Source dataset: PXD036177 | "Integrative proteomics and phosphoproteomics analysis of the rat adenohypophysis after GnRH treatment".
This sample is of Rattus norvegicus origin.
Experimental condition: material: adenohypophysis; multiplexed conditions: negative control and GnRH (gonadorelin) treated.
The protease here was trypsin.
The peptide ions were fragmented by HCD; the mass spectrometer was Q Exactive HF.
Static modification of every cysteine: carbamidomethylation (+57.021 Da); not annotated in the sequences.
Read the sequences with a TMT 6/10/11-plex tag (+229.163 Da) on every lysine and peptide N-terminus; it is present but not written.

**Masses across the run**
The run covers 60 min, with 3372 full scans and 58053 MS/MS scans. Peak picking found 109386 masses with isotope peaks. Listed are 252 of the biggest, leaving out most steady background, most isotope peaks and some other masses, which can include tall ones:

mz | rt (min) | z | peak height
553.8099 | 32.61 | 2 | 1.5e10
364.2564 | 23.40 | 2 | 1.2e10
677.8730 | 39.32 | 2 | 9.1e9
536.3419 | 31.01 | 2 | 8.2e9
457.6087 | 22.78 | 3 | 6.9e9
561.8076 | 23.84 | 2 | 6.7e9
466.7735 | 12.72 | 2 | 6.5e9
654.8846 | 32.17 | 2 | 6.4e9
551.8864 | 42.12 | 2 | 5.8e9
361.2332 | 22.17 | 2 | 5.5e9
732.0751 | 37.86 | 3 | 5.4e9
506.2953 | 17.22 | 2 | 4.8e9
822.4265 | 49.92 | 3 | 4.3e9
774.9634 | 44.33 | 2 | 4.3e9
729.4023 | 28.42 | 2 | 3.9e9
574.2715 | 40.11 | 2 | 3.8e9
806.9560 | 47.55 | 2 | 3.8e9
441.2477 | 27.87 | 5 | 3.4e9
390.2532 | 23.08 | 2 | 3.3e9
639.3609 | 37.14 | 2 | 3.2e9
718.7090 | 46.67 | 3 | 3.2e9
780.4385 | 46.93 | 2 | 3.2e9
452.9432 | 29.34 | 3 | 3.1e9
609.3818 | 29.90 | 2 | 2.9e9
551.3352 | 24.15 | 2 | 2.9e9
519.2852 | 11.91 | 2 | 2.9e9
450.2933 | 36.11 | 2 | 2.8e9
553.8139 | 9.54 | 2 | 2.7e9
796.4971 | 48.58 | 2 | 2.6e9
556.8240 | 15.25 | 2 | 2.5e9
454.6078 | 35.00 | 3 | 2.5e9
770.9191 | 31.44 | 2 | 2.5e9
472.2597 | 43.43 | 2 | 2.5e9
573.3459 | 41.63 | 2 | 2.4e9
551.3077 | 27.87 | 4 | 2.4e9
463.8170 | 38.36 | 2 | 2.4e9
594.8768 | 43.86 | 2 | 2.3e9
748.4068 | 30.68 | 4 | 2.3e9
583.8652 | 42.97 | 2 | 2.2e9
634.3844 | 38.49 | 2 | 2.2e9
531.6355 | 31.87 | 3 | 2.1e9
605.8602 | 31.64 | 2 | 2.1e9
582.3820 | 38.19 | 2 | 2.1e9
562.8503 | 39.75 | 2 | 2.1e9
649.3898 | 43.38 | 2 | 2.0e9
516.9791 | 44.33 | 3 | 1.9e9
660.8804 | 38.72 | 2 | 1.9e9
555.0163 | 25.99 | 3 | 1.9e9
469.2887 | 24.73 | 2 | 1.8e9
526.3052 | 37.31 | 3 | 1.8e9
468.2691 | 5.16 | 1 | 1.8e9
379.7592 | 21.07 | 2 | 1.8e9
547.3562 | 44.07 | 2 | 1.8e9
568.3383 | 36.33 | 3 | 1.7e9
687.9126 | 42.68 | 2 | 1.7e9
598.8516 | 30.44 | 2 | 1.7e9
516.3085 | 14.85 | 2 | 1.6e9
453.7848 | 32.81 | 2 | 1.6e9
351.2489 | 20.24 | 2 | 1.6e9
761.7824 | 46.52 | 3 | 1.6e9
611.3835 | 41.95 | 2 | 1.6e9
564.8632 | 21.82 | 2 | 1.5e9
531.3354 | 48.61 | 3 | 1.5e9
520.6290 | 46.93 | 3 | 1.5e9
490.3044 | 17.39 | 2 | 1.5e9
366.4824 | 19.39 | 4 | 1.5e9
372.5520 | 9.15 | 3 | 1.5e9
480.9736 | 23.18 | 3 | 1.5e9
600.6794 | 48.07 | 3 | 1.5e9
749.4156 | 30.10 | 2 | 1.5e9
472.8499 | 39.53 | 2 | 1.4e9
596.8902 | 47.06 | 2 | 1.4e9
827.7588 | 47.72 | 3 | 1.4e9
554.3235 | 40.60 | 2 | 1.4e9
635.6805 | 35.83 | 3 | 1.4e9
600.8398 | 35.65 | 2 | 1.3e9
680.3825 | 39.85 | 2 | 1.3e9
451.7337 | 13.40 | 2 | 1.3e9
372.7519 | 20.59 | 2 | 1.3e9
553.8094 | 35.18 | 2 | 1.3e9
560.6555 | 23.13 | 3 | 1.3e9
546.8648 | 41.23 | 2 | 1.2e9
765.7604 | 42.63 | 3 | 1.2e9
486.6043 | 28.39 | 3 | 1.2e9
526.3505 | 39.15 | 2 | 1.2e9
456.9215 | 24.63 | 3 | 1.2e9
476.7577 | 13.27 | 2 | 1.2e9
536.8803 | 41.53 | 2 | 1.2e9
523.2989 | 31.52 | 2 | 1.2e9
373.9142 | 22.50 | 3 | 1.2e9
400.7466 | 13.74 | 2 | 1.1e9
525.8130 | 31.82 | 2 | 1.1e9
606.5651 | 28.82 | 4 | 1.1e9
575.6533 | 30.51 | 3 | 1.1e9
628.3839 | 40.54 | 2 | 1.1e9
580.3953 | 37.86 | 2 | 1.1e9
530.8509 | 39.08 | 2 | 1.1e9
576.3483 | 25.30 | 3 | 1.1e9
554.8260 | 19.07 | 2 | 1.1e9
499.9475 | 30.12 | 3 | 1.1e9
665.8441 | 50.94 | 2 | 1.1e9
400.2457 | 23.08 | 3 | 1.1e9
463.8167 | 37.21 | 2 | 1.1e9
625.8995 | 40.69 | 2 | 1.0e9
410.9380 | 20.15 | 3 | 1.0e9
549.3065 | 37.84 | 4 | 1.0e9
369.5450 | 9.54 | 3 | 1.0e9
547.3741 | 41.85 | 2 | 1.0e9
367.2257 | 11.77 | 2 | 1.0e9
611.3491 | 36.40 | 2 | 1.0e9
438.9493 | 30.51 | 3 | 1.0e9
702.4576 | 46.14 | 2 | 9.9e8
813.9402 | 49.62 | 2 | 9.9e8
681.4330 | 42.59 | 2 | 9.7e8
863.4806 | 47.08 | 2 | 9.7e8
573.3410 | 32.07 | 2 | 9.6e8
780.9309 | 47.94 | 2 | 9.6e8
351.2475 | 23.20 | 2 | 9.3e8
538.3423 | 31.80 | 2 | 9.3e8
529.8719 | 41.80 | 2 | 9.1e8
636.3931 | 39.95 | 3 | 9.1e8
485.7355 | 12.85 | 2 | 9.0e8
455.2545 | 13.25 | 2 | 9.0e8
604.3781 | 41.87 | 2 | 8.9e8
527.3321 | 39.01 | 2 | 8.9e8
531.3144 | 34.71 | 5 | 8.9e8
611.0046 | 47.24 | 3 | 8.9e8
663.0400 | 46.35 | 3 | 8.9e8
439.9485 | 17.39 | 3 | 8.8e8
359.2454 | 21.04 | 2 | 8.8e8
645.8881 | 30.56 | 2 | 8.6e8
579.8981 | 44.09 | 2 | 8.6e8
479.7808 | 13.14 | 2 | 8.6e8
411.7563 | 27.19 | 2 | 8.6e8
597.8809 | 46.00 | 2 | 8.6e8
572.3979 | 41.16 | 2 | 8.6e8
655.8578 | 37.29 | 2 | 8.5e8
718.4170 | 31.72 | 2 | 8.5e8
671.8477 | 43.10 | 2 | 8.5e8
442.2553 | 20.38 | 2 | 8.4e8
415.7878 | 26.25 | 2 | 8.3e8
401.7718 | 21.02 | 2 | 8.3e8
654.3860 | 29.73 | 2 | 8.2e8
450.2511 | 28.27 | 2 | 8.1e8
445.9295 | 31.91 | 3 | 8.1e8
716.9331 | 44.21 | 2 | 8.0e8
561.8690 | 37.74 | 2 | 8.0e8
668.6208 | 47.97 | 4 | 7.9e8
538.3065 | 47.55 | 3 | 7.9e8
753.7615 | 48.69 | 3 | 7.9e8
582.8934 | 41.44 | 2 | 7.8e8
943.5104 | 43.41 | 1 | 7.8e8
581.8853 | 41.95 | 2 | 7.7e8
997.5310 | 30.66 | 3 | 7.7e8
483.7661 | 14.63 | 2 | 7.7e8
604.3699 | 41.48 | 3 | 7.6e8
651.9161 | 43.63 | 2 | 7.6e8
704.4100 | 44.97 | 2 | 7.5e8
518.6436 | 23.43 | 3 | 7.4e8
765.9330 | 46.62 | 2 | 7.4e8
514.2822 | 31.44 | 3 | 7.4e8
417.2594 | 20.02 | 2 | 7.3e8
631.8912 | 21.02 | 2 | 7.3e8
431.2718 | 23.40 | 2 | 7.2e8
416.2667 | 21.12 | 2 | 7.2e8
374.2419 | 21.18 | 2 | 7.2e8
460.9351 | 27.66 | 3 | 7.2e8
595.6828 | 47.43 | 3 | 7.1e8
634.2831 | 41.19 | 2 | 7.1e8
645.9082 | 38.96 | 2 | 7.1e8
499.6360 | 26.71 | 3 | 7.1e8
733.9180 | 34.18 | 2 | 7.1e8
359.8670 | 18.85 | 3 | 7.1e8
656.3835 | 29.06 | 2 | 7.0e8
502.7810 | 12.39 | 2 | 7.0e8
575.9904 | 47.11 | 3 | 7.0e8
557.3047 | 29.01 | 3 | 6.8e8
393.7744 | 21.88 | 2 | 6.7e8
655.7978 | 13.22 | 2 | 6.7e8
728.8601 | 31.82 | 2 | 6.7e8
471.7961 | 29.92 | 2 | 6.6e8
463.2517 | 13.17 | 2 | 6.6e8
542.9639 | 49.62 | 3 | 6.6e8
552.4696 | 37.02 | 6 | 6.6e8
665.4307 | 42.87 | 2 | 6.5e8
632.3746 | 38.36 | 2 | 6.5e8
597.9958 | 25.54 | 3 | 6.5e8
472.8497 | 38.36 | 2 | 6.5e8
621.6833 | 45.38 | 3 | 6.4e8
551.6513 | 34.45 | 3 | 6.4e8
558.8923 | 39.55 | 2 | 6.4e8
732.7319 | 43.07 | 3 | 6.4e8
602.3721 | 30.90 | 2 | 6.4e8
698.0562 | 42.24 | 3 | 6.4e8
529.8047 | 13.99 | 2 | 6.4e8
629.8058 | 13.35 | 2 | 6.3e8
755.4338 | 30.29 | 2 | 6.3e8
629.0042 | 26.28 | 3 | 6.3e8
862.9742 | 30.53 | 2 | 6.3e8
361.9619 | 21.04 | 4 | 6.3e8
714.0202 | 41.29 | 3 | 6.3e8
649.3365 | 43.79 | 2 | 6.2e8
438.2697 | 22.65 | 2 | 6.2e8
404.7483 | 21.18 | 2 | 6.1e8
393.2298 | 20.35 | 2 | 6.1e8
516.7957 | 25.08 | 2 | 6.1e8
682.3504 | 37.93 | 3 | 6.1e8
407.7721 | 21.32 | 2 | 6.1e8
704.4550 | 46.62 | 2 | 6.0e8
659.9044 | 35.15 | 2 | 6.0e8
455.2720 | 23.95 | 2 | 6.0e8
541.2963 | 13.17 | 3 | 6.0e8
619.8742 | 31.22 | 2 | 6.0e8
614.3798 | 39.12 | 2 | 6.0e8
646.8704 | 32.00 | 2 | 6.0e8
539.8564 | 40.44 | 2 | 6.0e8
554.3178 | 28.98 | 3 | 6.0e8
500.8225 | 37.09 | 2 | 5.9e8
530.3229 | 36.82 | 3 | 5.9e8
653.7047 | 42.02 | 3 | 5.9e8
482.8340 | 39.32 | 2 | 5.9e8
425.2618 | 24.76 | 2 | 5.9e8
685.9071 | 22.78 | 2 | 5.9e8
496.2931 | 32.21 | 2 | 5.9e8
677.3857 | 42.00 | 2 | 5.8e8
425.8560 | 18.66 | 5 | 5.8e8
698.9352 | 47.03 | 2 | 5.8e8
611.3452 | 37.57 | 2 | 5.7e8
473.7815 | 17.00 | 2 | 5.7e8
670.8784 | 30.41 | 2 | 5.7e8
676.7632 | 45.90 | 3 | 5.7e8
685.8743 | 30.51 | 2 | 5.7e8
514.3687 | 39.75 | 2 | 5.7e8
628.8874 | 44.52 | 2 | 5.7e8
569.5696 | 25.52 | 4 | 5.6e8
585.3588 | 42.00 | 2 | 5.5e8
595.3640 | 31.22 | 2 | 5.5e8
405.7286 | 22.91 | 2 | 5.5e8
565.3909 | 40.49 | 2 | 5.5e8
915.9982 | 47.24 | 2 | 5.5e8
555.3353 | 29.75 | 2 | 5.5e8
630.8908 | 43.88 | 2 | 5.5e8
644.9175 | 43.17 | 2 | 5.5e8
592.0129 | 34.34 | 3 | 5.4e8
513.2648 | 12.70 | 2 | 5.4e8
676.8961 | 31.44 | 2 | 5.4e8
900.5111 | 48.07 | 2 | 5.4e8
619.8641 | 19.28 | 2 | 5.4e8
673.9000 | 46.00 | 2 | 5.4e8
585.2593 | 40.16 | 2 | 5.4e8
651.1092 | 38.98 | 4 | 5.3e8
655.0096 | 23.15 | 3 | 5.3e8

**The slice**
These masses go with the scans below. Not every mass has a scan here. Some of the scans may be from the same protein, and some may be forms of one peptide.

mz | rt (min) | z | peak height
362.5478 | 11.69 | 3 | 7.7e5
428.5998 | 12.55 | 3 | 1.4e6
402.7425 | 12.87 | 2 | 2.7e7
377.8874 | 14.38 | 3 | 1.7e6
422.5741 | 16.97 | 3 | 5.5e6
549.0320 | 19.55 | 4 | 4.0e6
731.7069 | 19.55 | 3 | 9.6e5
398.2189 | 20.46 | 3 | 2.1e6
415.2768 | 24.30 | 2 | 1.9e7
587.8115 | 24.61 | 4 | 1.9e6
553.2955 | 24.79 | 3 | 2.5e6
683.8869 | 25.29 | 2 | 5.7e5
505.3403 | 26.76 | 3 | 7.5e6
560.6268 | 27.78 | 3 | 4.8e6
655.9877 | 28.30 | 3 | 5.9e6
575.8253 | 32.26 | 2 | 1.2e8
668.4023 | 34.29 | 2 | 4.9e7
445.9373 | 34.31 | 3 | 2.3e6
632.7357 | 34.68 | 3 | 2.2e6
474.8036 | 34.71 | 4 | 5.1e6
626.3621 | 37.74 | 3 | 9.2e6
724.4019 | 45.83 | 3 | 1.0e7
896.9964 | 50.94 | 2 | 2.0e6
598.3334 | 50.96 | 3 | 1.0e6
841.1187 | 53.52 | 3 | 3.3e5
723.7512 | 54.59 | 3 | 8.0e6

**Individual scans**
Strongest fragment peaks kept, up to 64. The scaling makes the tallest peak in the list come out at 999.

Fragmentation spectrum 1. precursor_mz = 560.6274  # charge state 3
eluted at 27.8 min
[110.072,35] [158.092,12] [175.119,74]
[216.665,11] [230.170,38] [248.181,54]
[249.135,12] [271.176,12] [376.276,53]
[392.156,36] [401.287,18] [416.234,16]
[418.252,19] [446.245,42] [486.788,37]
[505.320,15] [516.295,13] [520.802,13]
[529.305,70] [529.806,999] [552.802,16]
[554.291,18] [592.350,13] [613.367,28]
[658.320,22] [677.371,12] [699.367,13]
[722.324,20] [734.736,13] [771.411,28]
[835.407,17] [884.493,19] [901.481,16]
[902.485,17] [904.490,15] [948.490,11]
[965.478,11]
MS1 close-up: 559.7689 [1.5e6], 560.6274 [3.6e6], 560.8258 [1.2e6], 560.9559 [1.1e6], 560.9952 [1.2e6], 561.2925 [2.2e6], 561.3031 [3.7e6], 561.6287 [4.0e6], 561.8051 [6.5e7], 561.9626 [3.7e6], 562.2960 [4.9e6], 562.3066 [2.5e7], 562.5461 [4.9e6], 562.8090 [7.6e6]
Labelled peaks:
y1 +K: 376.276
y2 +E: 505.320
y3 +S: 592.350
b2 +DA: 416.234
b4 +PW: 699.367
whole tag: 230.170
Matches: {"DAPWTSNSSEK": 0.90}

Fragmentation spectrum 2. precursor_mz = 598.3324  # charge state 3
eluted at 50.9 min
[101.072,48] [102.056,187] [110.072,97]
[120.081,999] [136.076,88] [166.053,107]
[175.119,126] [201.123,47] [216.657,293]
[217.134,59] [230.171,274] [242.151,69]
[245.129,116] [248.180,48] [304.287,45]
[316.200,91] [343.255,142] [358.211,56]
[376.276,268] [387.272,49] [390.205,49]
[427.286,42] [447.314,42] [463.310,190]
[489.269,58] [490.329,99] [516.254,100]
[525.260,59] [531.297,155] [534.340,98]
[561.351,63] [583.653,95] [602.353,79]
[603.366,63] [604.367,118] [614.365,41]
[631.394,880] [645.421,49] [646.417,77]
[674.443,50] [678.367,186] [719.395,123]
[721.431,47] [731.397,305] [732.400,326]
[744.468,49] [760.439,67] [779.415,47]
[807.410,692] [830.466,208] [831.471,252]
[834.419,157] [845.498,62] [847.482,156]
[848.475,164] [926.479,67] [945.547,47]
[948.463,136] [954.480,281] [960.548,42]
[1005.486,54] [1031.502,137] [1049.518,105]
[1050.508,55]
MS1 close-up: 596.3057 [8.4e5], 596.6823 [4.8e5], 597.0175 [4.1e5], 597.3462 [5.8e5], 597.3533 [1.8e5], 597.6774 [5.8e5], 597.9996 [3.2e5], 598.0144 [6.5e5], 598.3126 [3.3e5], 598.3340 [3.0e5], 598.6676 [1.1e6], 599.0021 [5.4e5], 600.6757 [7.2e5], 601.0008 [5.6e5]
Labelled peaks:
y1 +R: 175.119
y3 +IV: 387.272
y4 +F: 534.340
y5 +P: 631.394
y5++: 316.200
b1 +L: 343.255
b3 +FN: 604.367
b4 +D: 719.395
b5 +D: 834.419
b6 +N: 948.463
b7 +T: 1049.518
y5-NH3: 614.365
b7-H2O: 1031.502
IPF internal: 358.211
imm F: 120.081
whole tag: 230.171
Matches: {"LFNDDNTIPFIVR": 0.99}

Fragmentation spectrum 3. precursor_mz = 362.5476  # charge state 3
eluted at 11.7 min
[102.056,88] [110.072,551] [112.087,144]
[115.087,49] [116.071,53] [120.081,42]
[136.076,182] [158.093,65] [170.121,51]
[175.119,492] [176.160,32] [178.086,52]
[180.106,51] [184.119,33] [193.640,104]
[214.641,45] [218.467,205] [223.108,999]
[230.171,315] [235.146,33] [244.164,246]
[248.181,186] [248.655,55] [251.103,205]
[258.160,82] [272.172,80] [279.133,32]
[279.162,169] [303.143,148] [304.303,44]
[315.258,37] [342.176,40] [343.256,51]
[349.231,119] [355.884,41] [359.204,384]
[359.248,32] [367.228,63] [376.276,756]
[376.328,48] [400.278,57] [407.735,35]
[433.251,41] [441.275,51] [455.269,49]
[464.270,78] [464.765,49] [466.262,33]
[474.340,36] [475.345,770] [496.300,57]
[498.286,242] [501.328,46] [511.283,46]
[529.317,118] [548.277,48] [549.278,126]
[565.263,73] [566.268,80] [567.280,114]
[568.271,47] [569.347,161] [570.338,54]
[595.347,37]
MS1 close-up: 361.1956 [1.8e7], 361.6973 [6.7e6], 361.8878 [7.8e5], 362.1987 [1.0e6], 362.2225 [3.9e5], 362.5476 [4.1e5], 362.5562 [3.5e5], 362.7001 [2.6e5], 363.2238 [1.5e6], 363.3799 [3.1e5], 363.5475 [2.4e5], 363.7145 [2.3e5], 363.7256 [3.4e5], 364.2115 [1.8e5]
Labelled peaks:
y1 +R: 175.119
y2 +P: 272.172
y3++ +R: 214.641
y4++ +E: 279.162
b1 +L: 343.256
b2 +G: 400.278
b3 +E: 529.317
b5++ +ER: 407.735
y1-NH3: 158.093
a1: 315.258
a3: 501.328
imm E: 102.056
imm R-NH3: 112.087
whole tag: 230.171
Matches: {"LGEERPR": 0.90}

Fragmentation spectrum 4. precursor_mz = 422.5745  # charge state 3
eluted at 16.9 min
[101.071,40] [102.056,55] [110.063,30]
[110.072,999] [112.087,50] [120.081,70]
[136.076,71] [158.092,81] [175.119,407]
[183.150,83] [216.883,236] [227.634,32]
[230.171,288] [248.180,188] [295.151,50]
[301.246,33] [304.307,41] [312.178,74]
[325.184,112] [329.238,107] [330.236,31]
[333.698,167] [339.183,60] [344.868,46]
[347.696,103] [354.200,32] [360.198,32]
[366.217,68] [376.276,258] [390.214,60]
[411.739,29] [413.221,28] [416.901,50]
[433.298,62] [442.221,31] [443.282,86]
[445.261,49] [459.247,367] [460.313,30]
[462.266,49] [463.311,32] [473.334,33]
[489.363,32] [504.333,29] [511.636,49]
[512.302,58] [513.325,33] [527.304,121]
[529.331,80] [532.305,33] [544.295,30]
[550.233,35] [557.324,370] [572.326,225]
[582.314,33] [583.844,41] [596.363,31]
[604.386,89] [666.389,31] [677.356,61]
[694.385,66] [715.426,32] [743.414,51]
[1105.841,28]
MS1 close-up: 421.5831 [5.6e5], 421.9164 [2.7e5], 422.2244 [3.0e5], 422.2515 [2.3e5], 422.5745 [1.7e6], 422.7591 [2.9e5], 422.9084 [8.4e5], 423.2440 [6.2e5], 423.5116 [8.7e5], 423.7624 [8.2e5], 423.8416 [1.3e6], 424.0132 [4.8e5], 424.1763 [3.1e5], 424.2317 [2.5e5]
Labelled peaks:
y1 +R: 175.119
y2 +H: 312.178
y3 +F: 459.247
y4 +L: 572.326
b1 +V: 329.238
b2 +N: 443.282
b3 +N: 557.324
b4 +H: 694.385
b4++: 347.696
y1-NH3: 158.092
y2-NH3: 295.151
y3-NH3: 442.221
b4-NH3: 677.356
b4-NH3++: 339.183
a1: 301.246
a3: 529.331
a4: 666.389
parent-NH3+++: 416.901
imm H: 110.072
imm R-NH3: 112.087
imm F: 120.081
whole tag: 230.171
Matches: {"VNNHLFHR": 0.99}

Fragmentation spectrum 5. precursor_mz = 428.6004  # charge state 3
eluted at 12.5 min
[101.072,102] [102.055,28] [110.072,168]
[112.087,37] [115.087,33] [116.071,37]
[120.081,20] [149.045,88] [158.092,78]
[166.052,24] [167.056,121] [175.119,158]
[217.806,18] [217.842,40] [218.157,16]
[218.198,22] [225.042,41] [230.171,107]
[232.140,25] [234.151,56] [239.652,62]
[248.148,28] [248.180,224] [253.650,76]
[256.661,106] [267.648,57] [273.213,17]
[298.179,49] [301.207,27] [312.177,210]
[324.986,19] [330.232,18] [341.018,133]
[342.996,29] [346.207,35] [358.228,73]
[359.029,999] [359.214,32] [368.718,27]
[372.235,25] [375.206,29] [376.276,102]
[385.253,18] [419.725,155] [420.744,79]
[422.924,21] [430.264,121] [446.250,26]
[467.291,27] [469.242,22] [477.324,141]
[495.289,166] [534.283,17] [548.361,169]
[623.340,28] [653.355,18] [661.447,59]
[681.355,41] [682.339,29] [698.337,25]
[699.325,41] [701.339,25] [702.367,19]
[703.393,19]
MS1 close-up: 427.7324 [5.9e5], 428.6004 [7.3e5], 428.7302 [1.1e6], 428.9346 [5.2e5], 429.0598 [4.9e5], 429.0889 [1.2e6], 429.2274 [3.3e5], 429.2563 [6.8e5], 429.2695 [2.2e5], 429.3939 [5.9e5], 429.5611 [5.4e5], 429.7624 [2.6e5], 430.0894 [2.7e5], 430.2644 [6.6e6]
Labelled peaks:
y1 +K: 376.276
y2 +T: 477.324
y3 +A: 548.361
y4 +L: 661.447
b1 +Q: 358.228
b2 +H: 495.289
b2++: 248.148
b3 +Q: 623.340
b3++: 312.177
b4++ +L: 368.718
b6-NH3++: 446.250
a1: 330.232
a2: 467.291
parent-NH3+++: 422.924
imm Q: 101.072
imm H: 110.072
whole tag: 230.171
Matches: {"QHQLATK": 0.99}

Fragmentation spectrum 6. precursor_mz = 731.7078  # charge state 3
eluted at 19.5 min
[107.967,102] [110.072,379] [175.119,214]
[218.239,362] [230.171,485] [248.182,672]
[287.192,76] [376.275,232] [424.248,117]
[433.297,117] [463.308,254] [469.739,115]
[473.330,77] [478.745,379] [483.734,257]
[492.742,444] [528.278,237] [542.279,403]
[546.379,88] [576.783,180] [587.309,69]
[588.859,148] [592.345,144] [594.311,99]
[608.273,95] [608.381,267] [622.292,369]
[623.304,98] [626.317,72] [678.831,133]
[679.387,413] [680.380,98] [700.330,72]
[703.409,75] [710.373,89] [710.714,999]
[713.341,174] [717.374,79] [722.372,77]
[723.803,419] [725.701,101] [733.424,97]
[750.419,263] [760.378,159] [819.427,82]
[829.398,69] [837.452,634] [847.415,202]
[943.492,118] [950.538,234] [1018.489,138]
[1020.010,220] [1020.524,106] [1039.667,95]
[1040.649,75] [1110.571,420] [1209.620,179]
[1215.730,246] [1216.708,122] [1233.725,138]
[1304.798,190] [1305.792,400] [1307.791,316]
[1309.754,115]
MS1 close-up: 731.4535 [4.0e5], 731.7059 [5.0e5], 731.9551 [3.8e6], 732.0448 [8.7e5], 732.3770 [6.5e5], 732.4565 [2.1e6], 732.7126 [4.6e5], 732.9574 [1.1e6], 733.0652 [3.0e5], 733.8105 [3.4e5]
Labelled peaks:
y1 +K: 376.275
y2 +S: 463.308
y3 +E: 592.345
y4 +S: 679.387
y5 +A: 750.419
y6 +S: 837.452
y7 +I: 950.538
y8 +C: 1110.571
y9 +V: 1209.620
y11++ +SH: 717.374
b4: 760.378
b5 +S: 847.415
b6++ +H: 492.742
b7++ +V: 542.279
b8++ +C: 622.292
b9++ +I: 678.831
y6-H2O: 819.427
b5-H2O: 829.398
b6-H2O++: 483.734
b10-H2O++: 713.341
parent-H2O+++: 725.701
imm H: 110.072
whole tag: 230.171
Matches: {"EYTHSHVCISASESK": 0.99}

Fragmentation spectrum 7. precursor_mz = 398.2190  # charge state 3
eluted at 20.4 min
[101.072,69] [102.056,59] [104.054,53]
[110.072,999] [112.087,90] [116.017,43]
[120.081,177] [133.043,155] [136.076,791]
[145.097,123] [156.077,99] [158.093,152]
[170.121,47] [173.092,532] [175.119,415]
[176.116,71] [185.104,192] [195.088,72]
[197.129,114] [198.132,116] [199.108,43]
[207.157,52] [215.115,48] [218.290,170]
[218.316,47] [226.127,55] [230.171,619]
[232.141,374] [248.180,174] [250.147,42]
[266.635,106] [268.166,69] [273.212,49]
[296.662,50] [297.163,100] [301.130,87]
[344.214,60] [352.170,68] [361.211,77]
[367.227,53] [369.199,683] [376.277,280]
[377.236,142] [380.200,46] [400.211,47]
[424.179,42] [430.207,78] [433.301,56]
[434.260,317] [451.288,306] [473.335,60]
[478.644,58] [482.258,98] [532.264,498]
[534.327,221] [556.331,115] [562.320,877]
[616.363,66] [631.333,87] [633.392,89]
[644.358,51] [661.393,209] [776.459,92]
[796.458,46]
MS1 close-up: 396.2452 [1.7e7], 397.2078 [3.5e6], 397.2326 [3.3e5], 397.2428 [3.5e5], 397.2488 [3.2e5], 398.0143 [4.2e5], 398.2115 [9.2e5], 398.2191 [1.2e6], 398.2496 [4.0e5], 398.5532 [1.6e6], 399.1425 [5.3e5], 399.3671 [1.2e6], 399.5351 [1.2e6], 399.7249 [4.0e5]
Labelled peaks:
y1 +R: 175.119
y2 +G: 232.141
y3 +H: 369.199
y3++: 185.104
y4 +Y: 532.264
y4++: 266.635
y5 +V: 631.333
y6++ +Q: 380.200
b1 +F: 377.236
b2 +G: 434.260
b3 +Q: 562.320
b4 +V: 661.393
y1-NH3: 158.093
y2-NH3: 215.115
y3-NH3: 352.170
b4-NH3: 644.358
a3: 534.327
a4: 633.392
HG internal: 195.088
YH internal: 301.130
imm Q: 101.072
imm H: 110.072
imm R-NH3: 112.087
imm F: 120.081
imm Y: 136.076
whole tag: 230.171
Matches: {"FGQVYHGR": 0.99}

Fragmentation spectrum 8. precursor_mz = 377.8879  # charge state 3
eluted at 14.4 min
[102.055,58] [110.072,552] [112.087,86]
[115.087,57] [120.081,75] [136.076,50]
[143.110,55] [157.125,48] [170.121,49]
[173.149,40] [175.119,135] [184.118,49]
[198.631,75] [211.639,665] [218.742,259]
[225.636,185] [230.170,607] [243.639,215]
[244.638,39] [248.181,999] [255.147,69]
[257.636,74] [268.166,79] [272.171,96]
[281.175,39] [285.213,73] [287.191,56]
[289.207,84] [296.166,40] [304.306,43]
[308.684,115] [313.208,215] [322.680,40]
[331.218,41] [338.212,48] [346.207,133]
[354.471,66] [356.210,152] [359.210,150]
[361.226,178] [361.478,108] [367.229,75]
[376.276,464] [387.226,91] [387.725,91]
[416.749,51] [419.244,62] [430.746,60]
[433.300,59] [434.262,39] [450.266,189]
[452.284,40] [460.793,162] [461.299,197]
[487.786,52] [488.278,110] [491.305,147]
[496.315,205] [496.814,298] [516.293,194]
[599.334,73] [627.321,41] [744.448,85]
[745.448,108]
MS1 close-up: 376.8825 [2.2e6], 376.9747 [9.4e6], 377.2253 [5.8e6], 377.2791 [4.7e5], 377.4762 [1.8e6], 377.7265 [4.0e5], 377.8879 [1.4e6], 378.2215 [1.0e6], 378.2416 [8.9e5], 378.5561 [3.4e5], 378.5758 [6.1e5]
Labelled peaks:
y1 +R: 175.119
y2 +P: 272.171
y3 +F: 419.244
y4 +P: 516.293
y6++ +TR: 387.226
b1 +E: 359.210
b3++ +TR: 308.684
b5++ +PF: 430.746
y2-NH3: 255.147
b3-NH3: 599.334
a1: 331.218
imm E: 102.055
imm R-NH3: 112.087
imm F: 120.081
whole tag: 230.170
y6++ isotope: 387.725
Matches: {"ETRPFPR": 0.90}

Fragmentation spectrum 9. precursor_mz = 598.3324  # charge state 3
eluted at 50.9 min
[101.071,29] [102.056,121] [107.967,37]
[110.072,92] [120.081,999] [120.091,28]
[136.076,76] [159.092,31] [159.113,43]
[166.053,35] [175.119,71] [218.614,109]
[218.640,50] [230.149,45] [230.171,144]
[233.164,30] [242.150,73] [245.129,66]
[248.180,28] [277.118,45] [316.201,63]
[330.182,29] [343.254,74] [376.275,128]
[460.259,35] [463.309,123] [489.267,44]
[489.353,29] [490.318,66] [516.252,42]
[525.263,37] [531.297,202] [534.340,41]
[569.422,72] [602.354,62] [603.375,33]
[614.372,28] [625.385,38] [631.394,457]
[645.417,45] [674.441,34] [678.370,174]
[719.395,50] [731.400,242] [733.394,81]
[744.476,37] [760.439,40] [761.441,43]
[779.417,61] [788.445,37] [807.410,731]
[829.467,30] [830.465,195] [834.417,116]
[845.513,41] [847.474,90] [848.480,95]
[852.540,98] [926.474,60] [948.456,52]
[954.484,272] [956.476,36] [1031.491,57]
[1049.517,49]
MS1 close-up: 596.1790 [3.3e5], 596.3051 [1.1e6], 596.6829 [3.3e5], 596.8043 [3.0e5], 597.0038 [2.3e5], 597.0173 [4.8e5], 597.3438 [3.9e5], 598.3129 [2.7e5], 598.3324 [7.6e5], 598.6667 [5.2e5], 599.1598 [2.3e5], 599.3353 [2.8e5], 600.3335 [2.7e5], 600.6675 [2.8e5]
Same precursor as scan 2 and at about the same time. Recurring here: scan 2's b4, b5, b6, b7, y1, y4, y5 and y5++.
Labelled peaks:
y1 +R: 175.119
y4 +FIV: 534.340
y5 +P: 631.394
y5++: 316.201
y6 +I: 744.476
y7 +T: 845.513
b1 +L: 343.254
b2 +F: 490.318
b4 +ND: 719.395
b5 +D: 834.417
b6 +N: 948.456
b7 +T: 1049.517
y5-NH3: 614.372
b7-H2O: 1031.491
imm F: 120.081
whole tag: 230.171
Matches: {"LFNDDNTIPFIVR": 0.99}

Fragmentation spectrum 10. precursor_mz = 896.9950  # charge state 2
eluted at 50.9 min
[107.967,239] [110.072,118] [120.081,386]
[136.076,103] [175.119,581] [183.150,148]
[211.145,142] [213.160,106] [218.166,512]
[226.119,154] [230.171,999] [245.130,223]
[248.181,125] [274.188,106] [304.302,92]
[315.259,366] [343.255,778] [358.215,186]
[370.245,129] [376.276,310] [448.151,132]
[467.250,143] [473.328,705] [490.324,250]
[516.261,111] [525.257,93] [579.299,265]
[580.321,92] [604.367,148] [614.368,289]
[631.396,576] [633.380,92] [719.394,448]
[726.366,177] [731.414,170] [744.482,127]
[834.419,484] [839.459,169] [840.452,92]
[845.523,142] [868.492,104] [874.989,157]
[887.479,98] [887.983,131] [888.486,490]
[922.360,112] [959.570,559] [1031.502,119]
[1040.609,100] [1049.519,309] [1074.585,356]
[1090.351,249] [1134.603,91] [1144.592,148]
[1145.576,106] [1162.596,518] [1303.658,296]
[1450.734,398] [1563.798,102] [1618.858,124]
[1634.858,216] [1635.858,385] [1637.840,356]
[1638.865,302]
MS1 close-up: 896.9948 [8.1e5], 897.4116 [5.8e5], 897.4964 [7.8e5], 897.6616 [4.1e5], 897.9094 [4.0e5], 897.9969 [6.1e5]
The same neutral mass as scan 2, in a different charge state and at about the same time. Shared peaks include scan 2's b1, b3, b4, b5, b7, y1 and y5.
Labelled peaks:
y1 +R: 175.119
y2 +V: 274.188
y5 +PFI: 631.396
y6 +I: 744.482
y7 +T: 845.523
y8 +N: 959.570
y9 +D: 1074.585
y11 +ND: 1303.658
y12 +F: 1450.734
b1 +L: 343.255
b2 +F: 490.324
b3 +N: 604.367
b4 +D: 719.394
b5 +D: 834.419
b7 +NT: 1049.519
b8 +I: 1162.596
b12: 1618.858
y3-NH3: 370.245
y5-NH3: 614.368
b7-H2O: 1031.502
b8-H2O: 1144.592
b8-NH3: 1145.576
a1: 315.259
a8: 1134.603
parent-H2O++: 887.983
parent-NH3++: 888.486
IP-CO internal: 183.150
IP internal: 211.145
IV internal: 213.160
PF internal: 245.130
IPF internal: 358.215
imm F: 120.081
whole tag: 230.171
Matches: {"LFNDDNTIPFIVR": 0.99}

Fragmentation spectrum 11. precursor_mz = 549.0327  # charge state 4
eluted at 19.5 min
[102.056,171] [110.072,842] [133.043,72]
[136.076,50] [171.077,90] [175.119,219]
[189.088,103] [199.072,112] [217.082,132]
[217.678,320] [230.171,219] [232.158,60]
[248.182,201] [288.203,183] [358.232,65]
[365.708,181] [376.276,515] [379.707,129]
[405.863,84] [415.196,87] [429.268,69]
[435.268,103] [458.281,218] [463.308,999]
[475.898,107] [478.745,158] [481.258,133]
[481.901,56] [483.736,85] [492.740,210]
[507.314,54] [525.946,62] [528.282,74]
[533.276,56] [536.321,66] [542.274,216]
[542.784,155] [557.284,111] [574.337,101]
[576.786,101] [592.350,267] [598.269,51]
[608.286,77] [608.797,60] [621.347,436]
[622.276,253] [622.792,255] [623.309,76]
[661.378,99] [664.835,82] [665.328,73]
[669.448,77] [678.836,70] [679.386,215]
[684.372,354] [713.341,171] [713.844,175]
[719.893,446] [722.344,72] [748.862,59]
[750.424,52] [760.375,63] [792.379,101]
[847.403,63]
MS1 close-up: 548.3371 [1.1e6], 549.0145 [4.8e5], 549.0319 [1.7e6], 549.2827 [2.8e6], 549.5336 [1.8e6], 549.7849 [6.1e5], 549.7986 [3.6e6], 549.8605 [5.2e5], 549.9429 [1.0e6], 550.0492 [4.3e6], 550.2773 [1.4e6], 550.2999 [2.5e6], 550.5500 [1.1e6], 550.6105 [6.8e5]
The same neutral mass as scan 6, in a different charge state and at about the same time. Shared peaks include scan 6's b6++, b7++, b9++, y1, y2, y3, y4 and y5.
Labelled peaks:
y1 +K: 376.276
y2 +S: 463.308
y2++: 232.158
y3 +E: 592.350
y4 +S: 679.386
y5 +A: 750.424
b4: 760.375
b5 +S: 847.403
b6++ +H: 492.740
b7++ +V: 542.274
b8+++ +C: 415.196
b9++ +I: 678.836
b10++ +S: 722.344
b10+++: 481.901
y3-H2O: 574.337
y4-H2O: 661.378
y10-NH3++: 665.328
b6-H2O++: 483.736
b7-H2O++: 533.276
b10-H2O++: 713.341
b11-H2O++: 748.862
b12-H2O++: 792.379
SE-CO internal: 189.088
SE-H2O internal: 199.072
SE internal: 217.082
imm E: 102.056
imm H: 110.072
imm C(cam): 133.043
imm Y: 136.076
whole tag: 230.171
b10-H2O++ isotope: 713.844
Matches: {"EYTHSHVCISASESK": 0.99}

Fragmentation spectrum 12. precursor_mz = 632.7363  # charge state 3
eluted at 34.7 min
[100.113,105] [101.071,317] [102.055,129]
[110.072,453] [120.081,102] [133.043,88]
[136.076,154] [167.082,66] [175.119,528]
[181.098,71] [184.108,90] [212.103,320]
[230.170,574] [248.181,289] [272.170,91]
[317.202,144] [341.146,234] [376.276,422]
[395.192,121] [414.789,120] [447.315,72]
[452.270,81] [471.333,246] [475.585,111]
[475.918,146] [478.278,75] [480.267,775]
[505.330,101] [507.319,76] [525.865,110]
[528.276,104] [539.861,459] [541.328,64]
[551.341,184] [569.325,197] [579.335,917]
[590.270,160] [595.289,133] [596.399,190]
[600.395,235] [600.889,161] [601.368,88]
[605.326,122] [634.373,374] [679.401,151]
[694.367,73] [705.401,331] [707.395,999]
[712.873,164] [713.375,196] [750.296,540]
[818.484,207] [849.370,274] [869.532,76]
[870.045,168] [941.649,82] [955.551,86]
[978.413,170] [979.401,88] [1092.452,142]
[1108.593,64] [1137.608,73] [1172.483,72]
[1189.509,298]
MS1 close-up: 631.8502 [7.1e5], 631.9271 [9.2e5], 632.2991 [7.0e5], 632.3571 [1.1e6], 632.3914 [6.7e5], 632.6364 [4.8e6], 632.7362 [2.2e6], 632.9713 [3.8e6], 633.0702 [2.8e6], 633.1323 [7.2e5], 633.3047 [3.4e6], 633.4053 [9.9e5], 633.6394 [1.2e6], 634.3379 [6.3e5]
Labelled peaks:
y1 +K: 376.276
y3 +EE: 634.373
y4 +A: 705.401
y5 +L: 818.484
y6 +H: 955.551
y6++: 478.278
b3++ +KQL: 414.789
b4 +L: 941.649
b4++: 471.333
b5++ +H: 539.861
b6++ +L: 596.399
imm Q: 101.071
imm E: 102.055
imm H: 110.072
whole tag: 230.170
Matches: {"KQLLHLAEEK": 0.99}
Probably co-isolated: SYVQPNEVCNWDR, charge 3, m/z 632.64; its peaks: y1 175.119, b2 480.267, b3 579.335, y4 590.270, b4 707.395, y5 750.296, y6 849.370, y7 978.413, y8 1092.452, y9 1189.509

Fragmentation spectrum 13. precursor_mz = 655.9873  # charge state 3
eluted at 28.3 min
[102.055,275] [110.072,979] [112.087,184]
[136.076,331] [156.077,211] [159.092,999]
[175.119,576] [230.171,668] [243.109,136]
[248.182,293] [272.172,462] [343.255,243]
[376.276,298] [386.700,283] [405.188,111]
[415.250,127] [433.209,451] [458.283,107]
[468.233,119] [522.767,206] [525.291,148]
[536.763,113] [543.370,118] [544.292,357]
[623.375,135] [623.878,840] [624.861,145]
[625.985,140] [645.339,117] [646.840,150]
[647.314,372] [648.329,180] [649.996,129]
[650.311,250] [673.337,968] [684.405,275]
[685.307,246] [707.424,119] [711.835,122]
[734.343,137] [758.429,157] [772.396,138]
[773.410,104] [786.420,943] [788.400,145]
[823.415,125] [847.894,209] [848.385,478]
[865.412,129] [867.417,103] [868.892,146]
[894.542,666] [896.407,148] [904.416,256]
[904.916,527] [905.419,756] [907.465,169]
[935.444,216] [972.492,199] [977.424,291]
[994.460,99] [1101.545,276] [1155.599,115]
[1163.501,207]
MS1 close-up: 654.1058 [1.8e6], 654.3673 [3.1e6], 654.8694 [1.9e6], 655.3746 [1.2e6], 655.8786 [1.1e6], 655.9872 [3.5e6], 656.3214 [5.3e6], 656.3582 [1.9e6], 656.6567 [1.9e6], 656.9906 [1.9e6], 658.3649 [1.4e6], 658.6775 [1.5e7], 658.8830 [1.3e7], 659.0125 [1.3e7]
Labelled peaks:
y1 +R: 175.119
y2 +P: 272.172
y6: 865.412
y6++: 433.209
y7 +E: 994.460
y9++ +LW: 647.314
y10++ +E: 711.835
b2 +GQ: 415.250
b3 +E: 544.292
b4 +E: 673.337
b5 +L: 786.420
b6 +W: 972.492
b7 +E: 1101.545
b11++: 847.894
y4-NH3: 525.291
y6-NH3: 848.385
y7-NH3: 977.424
y8-NH3: 1163.501
a4: 645.339
a5: 758.429
parent-NH3+++: 650.311
imm E: 102.055
imm R-NH3: 112.087
imm Y: 136.076
imm W: 159.092
whole tag: 230.171
Matches: {"GQEELWEYCNRPR": 0.99}

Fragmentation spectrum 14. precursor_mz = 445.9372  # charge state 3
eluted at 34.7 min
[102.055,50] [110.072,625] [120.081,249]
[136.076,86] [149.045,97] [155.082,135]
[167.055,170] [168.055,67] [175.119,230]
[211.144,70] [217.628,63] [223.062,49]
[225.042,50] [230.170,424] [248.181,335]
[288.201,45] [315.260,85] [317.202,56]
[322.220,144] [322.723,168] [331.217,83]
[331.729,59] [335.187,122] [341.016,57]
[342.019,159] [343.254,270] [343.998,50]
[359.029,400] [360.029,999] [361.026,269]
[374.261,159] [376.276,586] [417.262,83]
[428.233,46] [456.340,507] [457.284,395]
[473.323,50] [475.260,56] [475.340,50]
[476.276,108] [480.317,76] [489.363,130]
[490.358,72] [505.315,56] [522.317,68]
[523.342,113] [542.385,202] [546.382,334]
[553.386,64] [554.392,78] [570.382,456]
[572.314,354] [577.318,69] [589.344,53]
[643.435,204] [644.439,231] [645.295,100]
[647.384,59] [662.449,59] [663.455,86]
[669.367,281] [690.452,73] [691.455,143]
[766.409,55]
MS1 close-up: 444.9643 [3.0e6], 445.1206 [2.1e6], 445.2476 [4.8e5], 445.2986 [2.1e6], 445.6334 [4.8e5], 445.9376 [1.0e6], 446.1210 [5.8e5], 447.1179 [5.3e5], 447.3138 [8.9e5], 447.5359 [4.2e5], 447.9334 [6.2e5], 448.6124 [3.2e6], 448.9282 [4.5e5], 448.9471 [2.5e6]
Labelled peaks:
y1 +R: 175.119
y4 +SVN: 475.260
y5 +P: 572.314
y6 +P: 669.367
y6++: 335.187
b1 +I: 343.254
b3 +NI: 570.382
a1: 315.260
a3: 542.385
whole tag: 230.170
Matches: {"INIPPPSVNR": 0.98}

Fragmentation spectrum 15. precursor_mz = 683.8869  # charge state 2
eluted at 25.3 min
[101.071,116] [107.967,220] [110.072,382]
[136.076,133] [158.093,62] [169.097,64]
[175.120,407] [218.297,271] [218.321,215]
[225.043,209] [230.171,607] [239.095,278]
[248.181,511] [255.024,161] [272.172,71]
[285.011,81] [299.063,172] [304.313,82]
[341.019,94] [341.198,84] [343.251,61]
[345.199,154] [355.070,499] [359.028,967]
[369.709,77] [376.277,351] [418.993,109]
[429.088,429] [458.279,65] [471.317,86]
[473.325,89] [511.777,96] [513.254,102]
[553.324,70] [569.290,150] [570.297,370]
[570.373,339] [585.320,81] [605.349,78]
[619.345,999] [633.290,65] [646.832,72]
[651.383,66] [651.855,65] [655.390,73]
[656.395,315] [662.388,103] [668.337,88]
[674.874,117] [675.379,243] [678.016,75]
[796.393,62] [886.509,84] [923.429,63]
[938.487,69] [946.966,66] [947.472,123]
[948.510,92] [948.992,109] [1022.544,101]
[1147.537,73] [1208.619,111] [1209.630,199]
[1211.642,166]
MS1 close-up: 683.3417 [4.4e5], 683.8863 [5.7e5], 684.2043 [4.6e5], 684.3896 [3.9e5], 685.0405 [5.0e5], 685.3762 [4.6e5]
Labelled peaks:
y1 +R: 175.120
y6: 668.337
y7 +Q: 796.393
b1 +D: 345.199
b2 +I: 458.279
b7: 1022.544
b7++: 511.777
y1-NH3: 158.093
parent-H2O++: 674.874
parent-NH3++: 675.379
imm Q: 101.071
imm H: 110.072
whole tag: 230.171
Matches: {"DIIQGEHLGR": 0.90}

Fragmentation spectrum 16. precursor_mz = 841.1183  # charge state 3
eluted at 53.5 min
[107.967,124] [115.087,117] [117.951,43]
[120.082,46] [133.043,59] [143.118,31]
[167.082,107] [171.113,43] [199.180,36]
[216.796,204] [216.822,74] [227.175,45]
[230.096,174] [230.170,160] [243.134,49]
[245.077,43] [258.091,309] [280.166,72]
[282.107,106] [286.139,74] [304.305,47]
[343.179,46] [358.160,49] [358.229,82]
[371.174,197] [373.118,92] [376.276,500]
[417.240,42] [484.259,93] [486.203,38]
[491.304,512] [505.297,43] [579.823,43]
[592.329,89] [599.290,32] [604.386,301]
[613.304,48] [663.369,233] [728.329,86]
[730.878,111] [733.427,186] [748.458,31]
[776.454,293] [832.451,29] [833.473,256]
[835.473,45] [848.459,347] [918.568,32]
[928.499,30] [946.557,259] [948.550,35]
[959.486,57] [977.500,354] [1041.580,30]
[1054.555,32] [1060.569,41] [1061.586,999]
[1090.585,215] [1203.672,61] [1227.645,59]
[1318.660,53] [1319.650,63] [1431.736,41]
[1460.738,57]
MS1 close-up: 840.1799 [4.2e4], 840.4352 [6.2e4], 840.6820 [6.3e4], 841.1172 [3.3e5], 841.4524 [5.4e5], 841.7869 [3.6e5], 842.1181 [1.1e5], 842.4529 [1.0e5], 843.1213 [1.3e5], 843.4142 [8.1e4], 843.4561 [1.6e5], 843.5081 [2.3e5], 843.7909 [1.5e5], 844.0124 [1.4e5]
Labelled peaks:
y1 +K: 376.276
y2 +D: 491.304
y3 +L: 604.386
y4 +E: 733.427
y5 +D: 848.459
y6 +E: 977.500
y7 +L: 1090.585
y8 +L: 1203.672
y10 +PC: 1460.738
y10++: 730.878
b1 +Q: 358.229
b2 +F: 505.297
b3 +S: 592.329
b4 +A: 663.369
b5 +L: 776.454
b6 +G: 833.473
b7 +L: 946.557
b8 +D: 1061.586
b10 +PC: 1318.660
b11 +L: 1431.736
y6-H2O: 959.486
a5: 748.458
a7: 918.568
LG-CO internal: 143.118
LG internal: 171.113
LL-CO internal: 199.180
LL internal: 227.175
PC-CO internal: 230.096
LE internal: 243.134
ED internal: 245.077
PC internal: 258.091
GLD internal: 286.139
LED internal: 358.160
PCL internal: 371.174
DPC internal: 373.118
PCLL internal: 484.259
LDPC internal: 486.203
PCLLE internal: 613.304
PCLLED internal: 728.329
imm F: 120.082
imm C(cam): 133.043
whole tag: 230.170
Matches: {"QFSALGLDPCLLEDELDK": 0.99}

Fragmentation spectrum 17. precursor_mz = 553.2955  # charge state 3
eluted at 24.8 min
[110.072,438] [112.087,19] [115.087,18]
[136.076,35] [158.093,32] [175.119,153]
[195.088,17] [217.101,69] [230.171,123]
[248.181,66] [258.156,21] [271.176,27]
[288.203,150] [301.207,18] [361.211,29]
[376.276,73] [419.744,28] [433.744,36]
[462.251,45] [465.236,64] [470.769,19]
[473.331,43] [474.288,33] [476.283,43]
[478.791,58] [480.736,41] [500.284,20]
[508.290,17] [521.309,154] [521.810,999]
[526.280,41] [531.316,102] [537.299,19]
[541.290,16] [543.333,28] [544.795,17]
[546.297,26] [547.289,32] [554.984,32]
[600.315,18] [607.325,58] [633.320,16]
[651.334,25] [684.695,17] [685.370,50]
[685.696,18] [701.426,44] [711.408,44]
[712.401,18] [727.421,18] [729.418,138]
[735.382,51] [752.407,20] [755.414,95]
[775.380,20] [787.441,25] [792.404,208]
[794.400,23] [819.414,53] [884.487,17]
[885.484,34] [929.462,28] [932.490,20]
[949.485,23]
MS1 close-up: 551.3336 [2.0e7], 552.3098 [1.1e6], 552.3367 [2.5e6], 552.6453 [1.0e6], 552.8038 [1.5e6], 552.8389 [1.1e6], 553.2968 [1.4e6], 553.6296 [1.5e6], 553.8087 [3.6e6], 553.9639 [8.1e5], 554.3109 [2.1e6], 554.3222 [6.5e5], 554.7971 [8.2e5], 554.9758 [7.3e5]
Labelled peaks:
y1 +R: 175.119
y4 +TVT: 476.283
y5 +M: 607.325
y6 +Q: 735.382
y7 +G: 792.404
y8 +H: 929.462
y8++: 465.236
b1 +M: 361.211
b3 +IG: 531.316
b5 +PT: 729.418
b6++ +H: 433.744
b7++ +G: 462.251
b8++ +Q: 526.280
y1-NH3: 158.093
y2-H2O: 258.156
y7-NH3: 775.380
b5-H2O: 711.408
b10-H2O++: 633.320
a5: 701.426
parent-H2O+++: 547.289
imm H: 110.072
imm R-NH3: 112.087
whole tag: 230.171
Matches: {"MIGPTHGQMTVTR": 0.99}

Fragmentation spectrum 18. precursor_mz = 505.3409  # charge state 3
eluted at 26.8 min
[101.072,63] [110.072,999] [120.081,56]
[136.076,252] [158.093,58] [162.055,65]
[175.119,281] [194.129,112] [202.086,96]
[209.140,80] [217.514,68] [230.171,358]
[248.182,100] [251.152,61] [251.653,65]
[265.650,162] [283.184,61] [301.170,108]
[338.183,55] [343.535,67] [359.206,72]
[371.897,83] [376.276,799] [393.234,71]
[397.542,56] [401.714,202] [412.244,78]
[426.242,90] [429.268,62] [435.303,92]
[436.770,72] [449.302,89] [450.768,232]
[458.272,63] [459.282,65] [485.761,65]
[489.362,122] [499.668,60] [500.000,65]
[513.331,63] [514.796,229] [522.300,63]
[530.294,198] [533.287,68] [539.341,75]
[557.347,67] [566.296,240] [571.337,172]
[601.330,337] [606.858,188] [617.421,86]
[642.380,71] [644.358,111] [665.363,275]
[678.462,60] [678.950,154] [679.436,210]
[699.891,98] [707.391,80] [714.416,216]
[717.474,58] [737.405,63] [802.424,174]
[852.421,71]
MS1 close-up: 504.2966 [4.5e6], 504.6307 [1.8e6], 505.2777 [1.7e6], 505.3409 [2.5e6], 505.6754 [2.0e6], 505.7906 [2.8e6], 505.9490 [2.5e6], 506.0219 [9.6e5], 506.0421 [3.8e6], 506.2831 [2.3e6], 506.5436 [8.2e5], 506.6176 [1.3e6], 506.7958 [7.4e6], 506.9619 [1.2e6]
Labelled peaks:
y1 +K: 376.276
y2 +L: 489.362
y3 +Q: 617.421
b4++: 449.302
b5++ +Q: 513.331
parent-NH3+++: 499.668
imm Q: 101.072
whole tag: 230.171
parent-NH3+++ isotope: 500.000
Matches: {"KNPVQLK": 0.40}
Probably co-isolated: YHAIHVDIYR, charge 3, m/z 505.95; its peaks: y1 175.119, y2 338.183, b2 530.294, y4 566.296, b3 601.330, y5 665.363, b4 714.416, y6 802.424

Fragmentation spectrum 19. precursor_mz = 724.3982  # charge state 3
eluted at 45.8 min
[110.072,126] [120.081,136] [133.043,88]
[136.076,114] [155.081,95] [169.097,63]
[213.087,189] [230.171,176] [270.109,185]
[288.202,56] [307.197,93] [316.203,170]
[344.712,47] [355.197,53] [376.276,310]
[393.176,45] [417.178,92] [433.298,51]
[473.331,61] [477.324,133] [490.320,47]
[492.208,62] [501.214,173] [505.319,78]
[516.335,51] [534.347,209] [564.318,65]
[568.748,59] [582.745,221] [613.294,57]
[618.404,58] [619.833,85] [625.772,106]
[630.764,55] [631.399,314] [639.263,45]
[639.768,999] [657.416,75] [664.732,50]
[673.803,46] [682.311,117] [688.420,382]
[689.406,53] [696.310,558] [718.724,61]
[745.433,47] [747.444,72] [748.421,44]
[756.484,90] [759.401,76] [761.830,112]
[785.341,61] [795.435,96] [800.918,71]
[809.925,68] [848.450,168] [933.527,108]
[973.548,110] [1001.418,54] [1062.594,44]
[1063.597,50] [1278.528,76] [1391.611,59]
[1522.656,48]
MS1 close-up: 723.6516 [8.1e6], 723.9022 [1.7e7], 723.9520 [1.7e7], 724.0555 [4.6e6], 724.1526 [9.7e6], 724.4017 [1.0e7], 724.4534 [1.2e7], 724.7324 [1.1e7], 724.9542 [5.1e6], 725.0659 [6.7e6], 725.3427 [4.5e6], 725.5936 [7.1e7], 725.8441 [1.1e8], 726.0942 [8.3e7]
Labelled peaks:
y1 +K: 376.276
y2 +E: 505.319
y3 +L: 618.404
y4 +E: 747.444
y5 +W: 933.527
b5: 745.433
b7 +LD: 973.548
b9++ +HQ: 619.833
parent-NH3+++: 718.724
imm H: 110.072
whole tag: 230.171
Matches: {"SDSLILDHQWELEK": 0.90}

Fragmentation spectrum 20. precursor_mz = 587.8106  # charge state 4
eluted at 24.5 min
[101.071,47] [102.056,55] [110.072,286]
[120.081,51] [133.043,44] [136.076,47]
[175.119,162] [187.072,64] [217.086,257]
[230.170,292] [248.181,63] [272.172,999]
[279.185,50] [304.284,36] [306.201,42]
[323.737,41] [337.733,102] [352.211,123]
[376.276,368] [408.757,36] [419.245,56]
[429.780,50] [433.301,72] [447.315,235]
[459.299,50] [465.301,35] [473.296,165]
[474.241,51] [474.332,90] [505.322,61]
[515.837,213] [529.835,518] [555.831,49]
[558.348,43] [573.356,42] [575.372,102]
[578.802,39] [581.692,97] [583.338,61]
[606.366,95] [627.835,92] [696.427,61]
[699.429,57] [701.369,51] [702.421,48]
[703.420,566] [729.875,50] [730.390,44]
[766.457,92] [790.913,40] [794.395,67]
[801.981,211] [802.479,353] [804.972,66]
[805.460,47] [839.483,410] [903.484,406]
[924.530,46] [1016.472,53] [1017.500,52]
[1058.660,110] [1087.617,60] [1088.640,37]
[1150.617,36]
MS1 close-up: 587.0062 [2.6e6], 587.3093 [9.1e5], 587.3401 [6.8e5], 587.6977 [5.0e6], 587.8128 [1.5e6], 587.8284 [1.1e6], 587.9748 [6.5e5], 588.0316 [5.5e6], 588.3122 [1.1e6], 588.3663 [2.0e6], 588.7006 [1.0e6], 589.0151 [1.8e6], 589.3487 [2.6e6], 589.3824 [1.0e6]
Labelled peaks:
y1 +K: 376.276
y2 +A: 447.315
y3 +Q: 575.372
b6++: 627.835
b7++ +F: 701.369
b8++ +G: 729.875
b9++ +E: 794.395
y3-NH3: 558.348
imm Q: 101.071
imm E: 102.056
imm F: 120.081
imm Y: 136.076
whole tag: 230.170
Matches: {"YKDM(ox)NQFGEGEQAK": 0.90}

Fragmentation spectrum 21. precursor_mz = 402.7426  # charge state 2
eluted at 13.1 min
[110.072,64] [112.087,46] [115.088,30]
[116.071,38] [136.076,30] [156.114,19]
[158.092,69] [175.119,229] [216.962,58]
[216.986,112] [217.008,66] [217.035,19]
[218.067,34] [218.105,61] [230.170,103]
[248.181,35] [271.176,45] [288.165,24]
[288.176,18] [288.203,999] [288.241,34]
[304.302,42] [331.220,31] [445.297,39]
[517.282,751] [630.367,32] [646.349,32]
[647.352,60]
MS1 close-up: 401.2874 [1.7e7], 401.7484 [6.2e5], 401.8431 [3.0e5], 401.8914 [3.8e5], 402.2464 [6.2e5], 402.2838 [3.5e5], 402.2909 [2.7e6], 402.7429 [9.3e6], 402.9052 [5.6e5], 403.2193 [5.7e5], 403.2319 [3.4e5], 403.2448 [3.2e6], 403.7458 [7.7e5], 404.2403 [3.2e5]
Labelled peaks: -
Matches: none found

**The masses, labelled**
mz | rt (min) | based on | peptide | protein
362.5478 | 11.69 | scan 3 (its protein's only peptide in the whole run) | LGEERPR | Rnf216 (rests on one peptide)
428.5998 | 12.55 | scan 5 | QHQLATK | Usp11
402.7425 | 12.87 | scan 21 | not assigned | -
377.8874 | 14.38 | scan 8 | ETRPFPR | Kif1a
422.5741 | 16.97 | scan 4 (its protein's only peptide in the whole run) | VNNHLFHR | Pip4k2c (rests on one peptide)
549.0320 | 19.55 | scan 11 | EYTHSHVCISASESK | Kif1a
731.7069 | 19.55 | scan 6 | EYTHSHVCISASESK | Kif1a
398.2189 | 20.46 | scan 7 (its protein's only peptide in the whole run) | FGQVYHGR | Ksr2 (rests on one peptide)
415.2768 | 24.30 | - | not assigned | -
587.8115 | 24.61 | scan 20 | YKDM(ox)NQFGEGEQAK | Hdlbp
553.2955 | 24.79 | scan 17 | MIGPTHGQMTVTR | Jak1
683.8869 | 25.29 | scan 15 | DIIQGEHLGR | Jak1
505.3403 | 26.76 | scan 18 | KNPVQLK (only a guess) | Usp11, if the peptide is right
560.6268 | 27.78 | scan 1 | DAPWTSNSSEK | Hdlbp
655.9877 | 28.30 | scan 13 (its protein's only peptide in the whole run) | GQEELWEYCNRPR | Ndor1 (rests on one peptide)
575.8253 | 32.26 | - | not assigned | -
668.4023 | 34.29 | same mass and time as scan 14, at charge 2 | INIPPPSVNR | Hdlbp
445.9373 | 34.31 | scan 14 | INIPPPSVNR | Hdlbp
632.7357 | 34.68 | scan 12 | KQLLHLAEEK | Hdlbp
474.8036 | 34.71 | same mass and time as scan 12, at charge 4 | KQLLHLAEEK | Hdlbp
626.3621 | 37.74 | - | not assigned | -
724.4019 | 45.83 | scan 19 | SDSLILDHQWELEK | Kif1a
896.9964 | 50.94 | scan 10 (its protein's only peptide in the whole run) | LFNDDNTIPFIVR | Srbd1 (rests on one peptide)
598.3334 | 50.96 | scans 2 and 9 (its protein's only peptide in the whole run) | LFNDDNTIPFIVR | Srbd1 (rests on one peptide)
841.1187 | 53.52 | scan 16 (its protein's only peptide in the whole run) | QFSALGLDPCLLEDELDK | Slc6a17 (rests on one peptide)
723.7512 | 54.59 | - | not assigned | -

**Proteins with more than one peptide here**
- Scans 1, 12, 14 and 20: 4 peptides of Vigilin (Hdlbp, Q9Z1A6). These scans cover residues 89-102, 256-265, 714-723 and 1230-1240 of its 1268 residues.
- Scans 6, 8, 11 and 19: 3 peptides of Kinesin-like protein KIF1A (Kif1a, F1M4A4). These scans cover residues 785-791, 1385-1398 and 1483-1497 of its 1707 residues.
- Scans 15 and 17: 2 peptides of Tyrosine-protein kinase (Jak1, A6JRN2). These scans cover residues 581-590 and 1090-1102 of its 1153 residues.